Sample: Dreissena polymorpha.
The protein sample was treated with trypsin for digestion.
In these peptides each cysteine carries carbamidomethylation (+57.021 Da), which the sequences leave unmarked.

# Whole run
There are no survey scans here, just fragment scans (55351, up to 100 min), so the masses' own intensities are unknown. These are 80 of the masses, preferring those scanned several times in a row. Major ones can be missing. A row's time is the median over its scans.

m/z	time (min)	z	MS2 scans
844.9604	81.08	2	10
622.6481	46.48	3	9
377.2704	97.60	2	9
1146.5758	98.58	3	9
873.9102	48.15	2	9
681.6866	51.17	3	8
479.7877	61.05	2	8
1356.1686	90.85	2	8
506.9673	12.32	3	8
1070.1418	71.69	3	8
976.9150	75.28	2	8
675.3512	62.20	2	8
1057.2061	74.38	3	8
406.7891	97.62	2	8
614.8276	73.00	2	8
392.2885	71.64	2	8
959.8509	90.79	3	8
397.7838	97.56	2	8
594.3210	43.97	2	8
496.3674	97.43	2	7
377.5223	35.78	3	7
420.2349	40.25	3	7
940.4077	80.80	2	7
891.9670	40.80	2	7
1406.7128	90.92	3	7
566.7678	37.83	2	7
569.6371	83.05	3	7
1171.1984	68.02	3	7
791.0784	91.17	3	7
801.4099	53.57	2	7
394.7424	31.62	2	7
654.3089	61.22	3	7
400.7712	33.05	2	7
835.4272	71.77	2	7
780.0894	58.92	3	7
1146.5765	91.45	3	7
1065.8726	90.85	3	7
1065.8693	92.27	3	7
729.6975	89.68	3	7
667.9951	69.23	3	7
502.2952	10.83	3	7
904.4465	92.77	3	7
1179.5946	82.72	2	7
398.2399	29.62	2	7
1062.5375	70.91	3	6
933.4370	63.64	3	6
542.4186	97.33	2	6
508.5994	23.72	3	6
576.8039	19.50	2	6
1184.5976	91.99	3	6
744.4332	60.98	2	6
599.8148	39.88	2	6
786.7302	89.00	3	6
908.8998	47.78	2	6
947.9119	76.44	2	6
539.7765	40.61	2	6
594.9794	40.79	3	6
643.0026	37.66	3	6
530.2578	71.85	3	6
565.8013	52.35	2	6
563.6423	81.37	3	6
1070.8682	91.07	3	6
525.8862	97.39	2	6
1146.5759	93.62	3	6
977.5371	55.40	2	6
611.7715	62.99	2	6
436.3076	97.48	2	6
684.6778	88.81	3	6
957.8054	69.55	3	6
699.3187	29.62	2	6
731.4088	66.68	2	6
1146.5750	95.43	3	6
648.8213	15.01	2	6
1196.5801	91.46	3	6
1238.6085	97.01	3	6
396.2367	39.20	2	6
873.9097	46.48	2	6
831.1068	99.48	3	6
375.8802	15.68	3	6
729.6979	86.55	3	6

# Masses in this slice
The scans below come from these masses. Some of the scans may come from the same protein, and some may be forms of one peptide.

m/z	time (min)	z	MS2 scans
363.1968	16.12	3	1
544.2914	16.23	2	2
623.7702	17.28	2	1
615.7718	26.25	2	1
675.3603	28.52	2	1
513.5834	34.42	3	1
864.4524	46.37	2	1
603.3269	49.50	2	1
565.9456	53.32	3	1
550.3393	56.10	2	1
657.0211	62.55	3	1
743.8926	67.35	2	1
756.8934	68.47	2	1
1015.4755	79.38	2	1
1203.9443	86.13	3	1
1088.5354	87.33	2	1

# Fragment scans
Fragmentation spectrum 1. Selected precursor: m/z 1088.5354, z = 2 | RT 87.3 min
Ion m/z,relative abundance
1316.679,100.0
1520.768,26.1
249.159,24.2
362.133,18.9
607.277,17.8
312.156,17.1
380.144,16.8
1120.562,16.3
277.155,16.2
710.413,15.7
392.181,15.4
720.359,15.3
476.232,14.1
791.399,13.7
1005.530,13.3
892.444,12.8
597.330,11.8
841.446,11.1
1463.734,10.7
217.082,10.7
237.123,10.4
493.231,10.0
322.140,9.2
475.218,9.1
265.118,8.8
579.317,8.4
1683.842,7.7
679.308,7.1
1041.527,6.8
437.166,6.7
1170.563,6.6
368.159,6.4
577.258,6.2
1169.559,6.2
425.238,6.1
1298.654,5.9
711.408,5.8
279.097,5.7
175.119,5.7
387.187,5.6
Candidates:
- LYDTYGFPVDLTALMAEEK 99%
Assignments: {"1316.68": "y12", "1520.77": "y14", "249.16": "a2", "362.13": "int(YDT-H2O)", "607.28": "y5", "312.16": "int(PVD)", "380.14": "int(YDT)", "1120.56": "y10", "277.16": "b2", "392.18": "b3", "720.36": "y6", "476.23": "y4", "791.40": "y7", "1005.53": "y9", "892.44": "y8", "1463.73": "y13", "217.08": "int(DT)", "237.12": "int(TY-CO)", "493.23": "b4", "322.14": "int(TYG)", "475.22": "b4-H2O", "265.12": "int(TY)", "1683.84": "y15", "437.17": "int(DTYG)", "368.16": "int(YGF)", "425.24": "int(PVDL)", "1298.65": "y12-H2O", "279.10": "int(YD)", "387.19": "y3-H2O"}

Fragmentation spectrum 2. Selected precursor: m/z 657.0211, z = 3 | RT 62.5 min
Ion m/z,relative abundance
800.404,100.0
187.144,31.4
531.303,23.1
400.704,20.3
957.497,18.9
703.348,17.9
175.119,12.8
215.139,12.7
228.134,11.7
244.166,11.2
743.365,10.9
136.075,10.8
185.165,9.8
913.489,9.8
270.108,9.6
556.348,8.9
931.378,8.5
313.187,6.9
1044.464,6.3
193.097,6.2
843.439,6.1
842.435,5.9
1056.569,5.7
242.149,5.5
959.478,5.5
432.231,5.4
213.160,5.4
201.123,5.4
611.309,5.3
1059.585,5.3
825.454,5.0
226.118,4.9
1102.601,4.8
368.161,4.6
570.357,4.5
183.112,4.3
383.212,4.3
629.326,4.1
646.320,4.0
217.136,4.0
Candidates:
- TINKLGDTNVLPGDVAWR 99%
Assignments: {"800.40": "y7", "187.14": "a2", "531.30": "y4", "400.70": "y7^2+", "957.50": "b9", "703.35": "y6", "175.12": "y1", "215.14": "b2", "228.13": "int(IN)", "185.17": "int(VL-CO)", "913.49": "y8", "270.11": "int(PGD)", "1056.57": "b10", "432.23": "y3", "213.16": "int(VL)", "825.45": "b8-H2O", "570.36": "b5", "646.32": "y5"}

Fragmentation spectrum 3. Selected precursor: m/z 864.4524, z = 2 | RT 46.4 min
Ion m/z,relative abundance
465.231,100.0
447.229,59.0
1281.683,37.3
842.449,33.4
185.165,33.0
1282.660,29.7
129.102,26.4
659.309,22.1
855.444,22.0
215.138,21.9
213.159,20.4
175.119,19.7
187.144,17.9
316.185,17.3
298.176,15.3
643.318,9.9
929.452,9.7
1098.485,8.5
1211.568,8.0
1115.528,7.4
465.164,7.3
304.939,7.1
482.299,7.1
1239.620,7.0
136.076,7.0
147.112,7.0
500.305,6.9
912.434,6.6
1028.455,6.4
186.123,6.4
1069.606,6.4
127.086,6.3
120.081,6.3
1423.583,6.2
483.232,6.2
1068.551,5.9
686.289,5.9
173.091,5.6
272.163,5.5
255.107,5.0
Candidates:
- TLTIALADGGRPDNTGR 99%
Assignments: {"465.23": "y9^2+", "447.23": "y4", "1281.68": "b13", "659.31": "y6", "855.44": "precursor-H2O^2+", "215.14": "b2", "175.12": "y1", "187.14": "a2", "316.19": "b3", "298.18": "b3-H2O", "929.45": "y9", "1098.49": "y11-NH3", "1211.57": "y12-NH3", "1115.53": "y11", "482.30": "b5-H2O", "500.31": "b5", "912.43": "y9-NH3", "1069.61": "b11", "483.23": "int(RPDN)"}

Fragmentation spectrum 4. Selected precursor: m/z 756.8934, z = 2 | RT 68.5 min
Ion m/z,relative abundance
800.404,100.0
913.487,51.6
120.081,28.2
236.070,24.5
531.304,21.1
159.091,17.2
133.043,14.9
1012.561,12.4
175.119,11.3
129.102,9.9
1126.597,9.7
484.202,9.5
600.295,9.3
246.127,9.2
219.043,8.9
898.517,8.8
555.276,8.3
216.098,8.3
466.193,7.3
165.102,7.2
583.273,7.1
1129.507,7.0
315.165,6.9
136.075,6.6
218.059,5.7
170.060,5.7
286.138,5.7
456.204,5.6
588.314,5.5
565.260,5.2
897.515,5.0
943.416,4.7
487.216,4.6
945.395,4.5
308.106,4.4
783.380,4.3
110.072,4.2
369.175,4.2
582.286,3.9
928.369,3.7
Compared with scan 2, this peptide measures about 456.27 Da lighter. Recurring here: scan 2's y1, y4, y7 and y8. Moved by the same mass: scan 2's b10 to 600.30 (b6 here).
Candidates:
- LGDTNVLPGDVAWR 99%
Assignments: {"800.40": "y7", "913.49": "y8", "531.30": "y4", "159.09": "imm W", "1012.56": "y9", "175.12": "y1", "1126.60": "y10", "484.20": "b5-NH3", "600.30": "b6", "216.10": "int(TN)", "583.27": "b6-NH3", "315.17": "int(TNV)", "286.14": "b3", "783.38": "y7-NH3", "369.18": "b4-H2O", "582.29": "b6-H2O"}

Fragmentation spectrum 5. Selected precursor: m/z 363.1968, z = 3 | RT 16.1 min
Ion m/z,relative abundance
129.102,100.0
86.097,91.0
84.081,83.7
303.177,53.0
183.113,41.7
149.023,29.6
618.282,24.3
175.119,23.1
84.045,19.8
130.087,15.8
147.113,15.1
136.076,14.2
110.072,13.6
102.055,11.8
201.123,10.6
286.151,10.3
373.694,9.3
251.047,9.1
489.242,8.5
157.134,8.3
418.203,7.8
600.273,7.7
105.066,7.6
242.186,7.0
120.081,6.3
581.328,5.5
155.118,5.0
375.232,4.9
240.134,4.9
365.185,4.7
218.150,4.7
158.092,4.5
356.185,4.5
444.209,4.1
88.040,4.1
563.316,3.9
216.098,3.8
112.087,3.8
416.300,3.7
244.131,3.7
Candidates:
- EVLKEADQR 99%
Assignments: {"86.10": "imm L/I", "84.08": "imm K-NH3", "303.18": "y2", "618.28": "y5", "175.12": "y1", "84.05": "imm E-H2O", "102.06": "a1", "201.12": "a2", "286.15": "y2-NH3", "373.69": "y6^2+", "489.24": "y4", "418.20": "y3", "600.27": "y5-H2O", "581.33": "b5-H2O", "158.09": "y1-NH3", "444.21": "int(KEAD)", "88.04": "imm D", "112.09": "imm R-NH3"}

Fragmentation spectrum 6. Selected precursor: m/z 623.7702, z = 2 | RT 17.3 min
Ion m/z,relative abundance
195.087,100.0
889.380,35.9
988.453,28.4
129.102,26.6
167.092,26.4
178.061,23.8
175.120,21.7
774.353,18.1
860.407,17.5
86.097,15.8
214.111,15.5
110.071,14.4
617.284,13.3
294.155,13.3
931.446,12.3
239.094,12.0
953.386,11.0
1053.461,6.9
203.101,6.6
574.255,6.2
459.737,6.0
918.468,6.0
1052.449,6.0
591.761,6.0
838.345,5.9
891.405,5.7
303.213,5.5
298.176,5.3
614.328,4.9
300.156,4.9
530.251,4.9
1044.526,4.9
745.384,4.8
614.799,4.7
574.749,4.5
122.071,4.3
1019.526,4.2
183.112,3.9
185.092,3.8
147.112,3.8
Candidates:
- GHVDCGM[+15.9949]GLER 90%
Assignments: {"195.09": "b2", "889.38": "y8-CH4SO", "988.45": "y9-CH4SO", "167.09": "a2", "175.12": "y1", "774.35": "y7-CH4SO", "86.10": "imm L/I", "110.07": "imm H", "294.16": "b3", "953.39": "y8", "1053.46": "y9 13C", "1052.45": "y9", "838.35": "y7", "614.33": "y6-CH4SO", "300.16": "int(GLE)"}

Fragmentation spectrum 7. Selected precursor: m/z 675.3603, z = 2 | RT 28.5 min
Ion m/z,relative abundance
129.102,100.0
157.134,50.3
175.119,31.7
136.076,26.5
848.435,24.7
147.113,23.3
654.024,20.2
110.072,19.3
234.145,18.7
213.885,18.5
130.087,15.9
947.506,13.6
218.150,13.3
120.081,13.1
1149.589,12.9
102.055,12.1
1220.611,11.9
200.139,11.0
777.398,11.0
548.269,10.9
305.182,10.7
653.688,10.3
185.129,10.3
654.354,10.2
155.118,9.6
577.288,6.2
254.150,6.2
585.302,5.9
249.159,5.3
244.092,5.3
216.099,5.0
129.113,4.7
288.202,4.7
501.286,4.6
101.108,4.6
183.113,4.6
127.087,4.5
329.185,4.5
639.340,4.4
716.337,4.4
Candidates:
- KAAMVATVTEEAK isolated at M+1 99%
Assignments: {"129.10": "y1-H2O", "848.44": "y8", "147.11": "y1", "130.09": "y1-NH3", "947.51": "y9", "218.15": "y2", "1149.59": "y11", "102.06": "imm E", "1220.61": "y12", "200.14": "b2", "777.40": "y7", "577.29": "y5", "254.15": "b3-NH3", "501.29": "b5", "101.11": "a1", "183.11": "b2-NH3", "329.19": "y3-H2O"}

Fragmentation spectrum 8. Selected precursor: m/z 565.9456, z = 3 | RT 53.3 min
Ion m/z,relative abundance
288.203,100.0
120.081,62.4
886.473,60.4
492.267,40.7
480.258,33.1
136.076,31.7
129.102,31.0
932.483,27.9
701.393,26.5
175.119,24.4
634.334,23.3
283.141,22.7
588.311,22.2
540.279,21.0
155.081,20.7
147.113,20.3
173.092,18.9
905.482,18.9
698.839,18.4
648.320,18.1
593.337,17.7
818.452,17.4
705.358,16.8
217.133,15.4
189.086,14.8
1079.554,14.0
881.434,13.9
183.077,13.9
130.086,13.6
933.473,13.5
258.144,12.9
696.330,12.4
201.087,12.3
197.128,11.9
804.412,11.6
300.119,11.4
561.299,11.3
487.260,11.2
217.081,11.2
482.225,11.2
Candidates:
- EAVTSEFGADKWVEK 99%
Assignments: {"120.08": "imm F", "129.10": "y1-H2O", "932.48": "y8", "540.28": "y9^2+", "147.11": "y1", "173.09": "a2", "698.84": "y12^2+", "648.32": "y11^2+", "1079.55": "y9", "183.08": "b2-H2O", "130.09": "y1-NH3", "258.14": "y2-H2O", "201.09": "b2", "804.41": "y6", "561.30": "y4"}

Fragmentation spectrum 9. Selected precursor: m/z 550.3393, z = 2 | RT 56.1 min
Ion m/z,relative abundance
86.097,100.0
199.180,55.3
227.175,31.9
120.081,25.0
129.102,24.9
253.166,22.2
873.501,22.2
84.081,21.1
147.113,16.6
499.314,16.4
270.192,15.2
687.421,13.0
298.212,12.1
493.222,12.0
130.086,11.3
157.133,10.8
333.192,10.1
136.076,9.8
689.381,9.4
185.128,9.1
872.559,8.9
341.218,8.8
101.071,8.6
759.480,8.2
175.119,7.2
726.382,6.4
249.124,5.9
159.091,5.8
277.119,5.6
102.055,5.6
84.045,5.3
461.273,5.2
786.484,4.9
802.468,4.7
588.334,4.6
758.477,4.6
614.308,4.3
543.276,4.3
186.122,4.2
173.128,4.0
Candidates:
- IIAITGAEALK 99%
Assignments: {"86.10": "imm L/I", "199.18": "a2", "227.18": "b2", "129.10": "y1-H2O", "873.50": "y9", "84.08": "imm K-NH3", "147.11": "y1", "298.21": "b3", "130.09": "y1-NH3", "157.13": "int(IA-CO)", "689.38": "y7", "185.13": "int(IA)", "102.06": "imm E", "84.05": "imm E-H2O", "802.47": "y8", "588.33": "y6"}

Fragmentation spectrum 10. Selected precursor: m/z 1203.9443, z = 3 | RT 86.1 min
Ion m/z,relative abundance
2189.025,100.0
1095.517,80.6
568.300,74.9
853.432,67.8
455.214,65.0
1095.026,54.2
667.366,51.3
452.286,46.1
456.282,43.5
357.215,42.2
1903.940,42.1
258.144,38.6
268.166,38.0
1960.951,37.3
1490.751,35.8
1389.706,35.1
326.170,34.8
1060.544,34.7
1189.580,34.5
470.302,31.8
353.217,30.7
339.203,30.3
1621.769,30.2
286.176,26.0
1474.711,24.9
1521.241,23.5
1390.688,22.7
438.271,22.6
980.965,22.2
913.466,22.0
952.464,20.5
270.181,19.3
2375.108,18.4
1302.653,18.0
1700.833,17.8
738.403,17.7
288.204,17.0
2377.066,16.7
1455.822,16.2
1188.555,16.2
Candidates:
- VVSIGIPVEELVADPMGPGGAMTSLEFCGGTHLLR 90%
Assignments: {"2189.03": "y21", "568.30": "int(PVEEL)", "455.21": "int(PVEE)", "1095.03": "y21^2+", "667.37": "int(PVEELV)", "456.28": "b5", "357.22": "int(VSIG)", "1903.94": "y18", "258.14": "int(SIG)", "268.17": "b3-H2O", "1960.95": "y19", "1490.75": "y13", "1389.71": "y12", "326.17": "int(PVE)", "1060.54": "y9", "1189.58": "y10", "1621.77": "y14", "286.18": "b3", "1521.24": "y29^2+", "438.27": "b5-H2O", "980.97": "y19^2+", "913.47": "y8", "952.46": "y18^2+", "2375.11": "y23", "1302.65": "y11", "288.20": "y2"}

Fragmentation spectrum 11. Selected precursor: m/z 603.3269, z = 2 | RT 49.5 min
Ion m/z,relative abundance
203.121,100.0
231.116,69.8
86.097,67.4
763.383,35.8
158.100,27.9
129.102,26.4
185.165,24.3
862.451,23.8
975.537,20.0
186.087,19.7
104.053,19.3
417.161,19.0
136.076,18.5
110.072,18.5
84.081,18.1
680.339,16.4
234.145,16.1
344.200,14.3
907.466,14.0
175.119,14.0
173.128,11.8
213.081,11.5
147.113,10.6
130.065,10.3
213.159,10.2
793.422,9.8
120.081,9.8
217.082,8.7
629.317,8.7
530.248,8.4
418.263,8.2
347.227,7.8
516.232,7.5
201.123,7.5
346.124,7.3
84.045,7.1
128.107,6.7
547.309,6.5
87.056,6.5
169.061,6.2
Candidates:
- MVIVSEEAISK 99%
Assignments: {"203.12": "a2", "231.12": "b2", "86.10": "imm L/I", "763.38": "y7", "129.10": "y1-H2O", "185.17": "int(VI-CO)", "862.45": "y8", "975.54": "y9", "104.05": "imm M", "417.16": "int(SEEA)", "84.08": "imm K-NH3", "234.15": "y2", "344.20": "b3", "173.13": "int(IS-CO)", "147.11": "y1", "213.16": "int(VI)", "217.08": "int(SE)", "418.26": "y4", "347.23": "y3", "201.12": "int(IS)", "346.12": "int(SEE)", "84.05": "imm E-H2O", "547.31": "y5"}

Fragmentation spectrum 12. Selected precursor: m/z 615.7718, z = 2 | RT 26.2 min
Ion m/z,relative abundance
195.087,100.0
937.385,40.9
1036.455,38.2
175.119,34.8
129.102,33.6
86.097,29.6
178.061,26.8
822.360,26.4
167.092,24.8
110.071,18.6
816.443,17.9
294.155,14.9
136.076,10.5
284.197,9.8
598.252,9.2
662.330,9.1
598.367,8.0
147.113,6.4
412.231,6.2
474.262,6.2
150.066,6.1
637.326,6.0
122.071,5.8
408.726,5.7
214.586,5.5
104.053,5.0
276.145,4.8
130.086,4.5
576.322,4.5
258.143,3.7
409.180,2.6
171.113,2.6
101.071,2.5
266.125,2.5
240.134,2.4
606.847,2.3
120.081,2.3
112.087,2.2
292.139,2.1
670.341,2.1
Against scan 6, the neutral mass is about 16.00 Da lighter. Recurring here: that scan's b2, b3 and y1. Moved by the same mass: scan 6's y7 to 822.36, y8 to 937.39, y9 to 1036.46.
Candidates:
- GHVDCGMGLER 99%
Assignments: {"195.09": "b2", "937.39": "y8", "1036.46": "y9", "175.12": "y1", "86.10": "imm L/I", "822.36": "y7", "167.09": "a2", "110.07": "imm H", "294.16": "b3", "662.33": "y6", "474.26": "y4", "104.05": "imm M", "276.15": "b3-H2O", "409.18": "b4", "171.11": "int(GL)", "112.09": "imm R-NH3"}

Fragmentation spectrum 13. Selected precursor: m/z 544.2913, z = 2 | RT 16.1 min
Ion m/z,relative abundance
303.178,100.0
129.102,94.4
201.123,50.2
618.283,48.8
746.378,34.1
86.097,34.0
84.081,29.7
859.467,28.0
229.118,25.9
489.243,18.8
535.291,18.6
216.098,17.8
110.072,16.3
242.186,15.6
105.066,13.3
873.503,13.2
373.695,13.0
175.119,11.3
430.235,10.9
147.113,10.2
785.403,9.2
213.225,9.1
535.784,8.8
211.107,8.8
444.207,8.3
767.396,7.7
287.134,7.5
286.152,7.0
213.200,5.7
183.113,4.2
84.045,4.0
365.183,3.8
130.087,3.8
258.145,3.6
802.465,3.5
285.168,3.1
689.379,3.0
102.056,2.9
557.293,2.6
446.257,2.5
Same neutral mass as scan 5, in a different charge state and at about the same time. Shared peaks include that scan's y1, y2, y4, y5 and y6^2+.
Candidates:
- EVLKEADQR 99%
Assignments: {"303.18": "y2", "201.12": "a2", "618.28": "y5", "746.38": "y6", "86.10": "imm L/I", "84.08": "imm K-NH3", "859.47": "y7", "229.12": "b2", "489.24": "y4", "535.29": "precursor-H2O^2+", "242.19": "int(LK)", "373.70": "y6^2+", "175.12": "y1", "430.24": "y7^2+", "785.40": "b7", "211.11": "b2-H2O", "444.21": "int(KEAD)", "767.40": "b7-H2O", "286.15": "y2-NH3", "84.05": "imm E-H2O", "365.18": "y6-NH3^2+", "258.15": "int(KE)", "285.17": "y2-H2O", "102.06": "a1"}

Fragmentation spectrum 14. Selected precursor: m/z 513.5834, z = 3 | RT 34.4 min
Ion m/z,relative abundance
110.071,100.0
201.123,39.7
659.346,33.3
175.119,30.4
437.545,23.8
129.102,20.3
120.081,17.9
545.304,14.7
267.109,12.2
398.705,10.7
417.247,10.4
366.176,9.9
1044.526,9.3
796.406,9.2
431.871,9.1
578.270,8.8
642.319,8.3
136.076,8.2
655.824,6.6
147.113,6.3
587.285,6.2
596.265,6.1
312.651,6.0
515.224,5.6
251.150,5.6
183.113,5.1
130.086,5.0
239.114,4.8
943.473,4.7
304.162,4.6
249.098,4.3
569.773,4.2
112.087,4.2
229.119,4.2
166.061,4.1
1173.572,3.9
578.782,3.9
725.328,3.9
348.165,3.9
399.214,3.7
Candidates:
- DLHETFHNQLER 99%
Assignments: {"110.07": "imm H", "201.12": "a2", "659.35": "y5", "175.12": "y1", "437.55": "y10^3+", "120.08": "imm F", "545.30": "y4", "267.11": "int(HE)", "398.71": "y6^2+", "417.25": "y3", "366.18": "b3", "1044.53": "y8", "796.41": "y6", "642.32": "y5-NH3", "587.29": "y9^2+", "596.27": "b5", "515.22": "int(HETF)", "251.15": "int(LH)", "239.11": "int(HE-CO)", "943.47": "y7", "304.16": "y2", "249.10": "int(HE-H2O)", "112.09": "imm R-NH3", "229.12": "b2", "1173.57": "y9", "725.33": "b6-H2O", "348.17": "b3-H2O"}

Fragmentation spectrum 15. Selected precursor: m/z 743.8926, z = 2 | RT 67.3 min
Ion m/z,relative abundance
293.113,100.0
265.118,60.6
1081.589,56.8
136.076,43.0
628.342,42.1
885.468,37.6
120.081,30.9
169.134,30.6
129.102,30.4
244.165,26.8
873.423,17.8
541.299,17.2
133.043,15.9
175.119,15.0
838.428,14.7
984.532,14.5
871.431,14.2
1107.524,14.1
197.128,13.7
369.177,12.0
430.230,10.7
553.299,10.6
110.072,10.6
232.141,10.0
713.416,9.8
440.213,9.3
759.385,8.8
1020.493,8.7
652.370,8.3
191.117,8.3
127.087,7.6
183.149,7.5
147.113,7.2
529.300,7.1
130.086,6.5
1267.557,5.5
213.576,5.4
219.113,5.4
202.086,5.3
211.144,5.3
Candidates:
- YEIPVGDALVGEPK 99%
Assignments: {"293.11": "b2", "265.12": "a2", "1081.59": "y11", "136.08": "imm Y", "885.47": "y9", "169.13": "int(PV-CO)", "129.10": "y1-H2O", "244.17": "y2", "541.30": "y11^2+", "984.53": "y10", "197.13": "int(PV)", "369.18": "int(PVGD)", "430.23": "y4", "553.30": "int(PVGDAL)", "713.42": "y7", "440.21": "int(PVGDA)", "183.15": "int(IP-CO)", "147.11": "y1", "529.30": "y5", "130.09": "y1-NH3", "211.14": "int(IP)"}

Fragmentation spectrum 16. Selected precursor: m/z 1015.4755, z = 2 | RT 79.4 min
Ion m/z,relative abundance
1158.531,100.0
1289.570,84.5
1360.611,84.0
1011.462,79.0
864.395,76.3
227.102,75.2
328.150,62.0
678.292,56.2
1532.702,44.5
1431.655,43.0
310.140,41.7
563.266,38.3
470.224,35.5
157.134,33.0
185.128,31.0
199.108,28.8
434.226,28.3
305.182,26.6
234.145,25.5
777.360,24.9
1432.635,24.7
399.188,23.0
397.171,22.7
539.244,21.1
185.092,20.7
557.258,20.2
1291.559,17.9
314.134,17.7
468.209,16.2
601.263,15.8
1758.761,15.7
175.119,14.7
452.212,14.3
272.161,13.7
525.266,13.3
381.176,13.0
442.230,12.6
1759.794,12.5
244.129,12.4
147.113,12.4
Candidates:
- ALSPETAAMFFSVDEEASK 99%
Assignments: {"1158.53": "y10", "1289.57": "y11", "1360.61": "y12", "1011.46": "y9", "864.40": "y8", "227.10": "int(PE)", "328.15": "int(PET)", "678.29": "y6", "1532.70": "y14", "1431.66": "y13", "310.14": "int(PET-H2O)", "563.27": "y5", "470.22": "int(PETAA)", "157.13": "a2", "185.13": "b2", "199.11": "int(PE-CO)", "434.23": "y4", "305.18": "y3", "234.15": "y2", "777.36": "y7", "399.19": "int(PETA)", "185.09": "int(SP)", "314.13": "int(SPE)", "601.26": "int(PETAAM)", "272.16": "b3", "244.13": "int(TAA)", "147.11": "y1"}

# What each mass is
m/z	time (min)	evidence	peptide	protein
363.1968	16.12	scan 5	EVLKEADQR	Alanine--tRNA ligase (A0A9D4DV47)
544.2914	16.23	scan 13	EVLKEADQR	Alanine--tRNA ligase (A0A9D4DV47)
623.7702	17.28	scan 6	GHVDCGM[+15.9949]GLER	Alanine--tRNA ligase (A0A9D4DV47)
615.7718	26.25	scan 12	GHVDCGMGLER	Alanine--tRNA ligase (A0A9D4DV47)
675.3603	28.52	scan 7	KAAMVATVTEEAK isolated at M+1	Alanine--tRNA ligase (A0A9D4DV47)
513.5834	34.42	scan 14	DLHETFHNQLER	Vacuolar protein sorting-associated protein 11 homolog (A0A9D4KLC5)
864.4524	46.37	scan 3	TLTIALADGGRPDNTGR	Alanine--tRNA ligase (A0A9D4DV47)
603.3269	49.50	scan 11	MVIVSEEAISK	Alanine--tRNA ligase (A0A9D4DV47)
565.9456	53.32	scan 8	EAVTSEFGADKWVEK	Alanine--tRNA ligase (A0A9D4DV47)
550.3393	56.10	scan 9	IIAITGAEALK	Alanine--tRNA ligase (A0A9D4DV47)
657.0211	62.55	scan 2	TINKLGDTNVLPGDVAWR	Alanine--tRNA ligase (A0A9D4DV47)
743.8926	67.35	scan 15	YEIPVGDALVGEPK	Uncharacterized protein (A0A9D4R1W3)
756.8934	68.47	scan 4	LGDTNVLPGDVAWR	Alanine--tRNA ligase (A0A9D4DV47)
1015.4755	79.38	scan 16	ALSPETAAMFFSVDEEASK	Alanine--tRNA ligase (A0A9D4DV47)
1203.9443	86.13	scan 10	VVSIGIPVEELVADPMGPGGAMTSLEFCGGTHLLR	Alanine--tRNA ligase (A0A9D4DV47)
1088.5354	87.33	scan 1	LYDTYGFPVDLTALMAEEK	Alanine--tRNA ligase (A0A9D4DV47)

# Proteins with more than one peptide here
- Scans 1, 2, 3, 4, 5, 6, 7, 8, 9, 10, 11, 12, 13 and 16: 12 peptides of Alanine--tRNA ligase (DPMN_169393, A0A9D4DV47). These scans cover residues 76-86, 144-160, 236-272, 454-462, 533-567, 574-584, 589-599, 675-687, 721-739 and 749-763 of its 805 residues.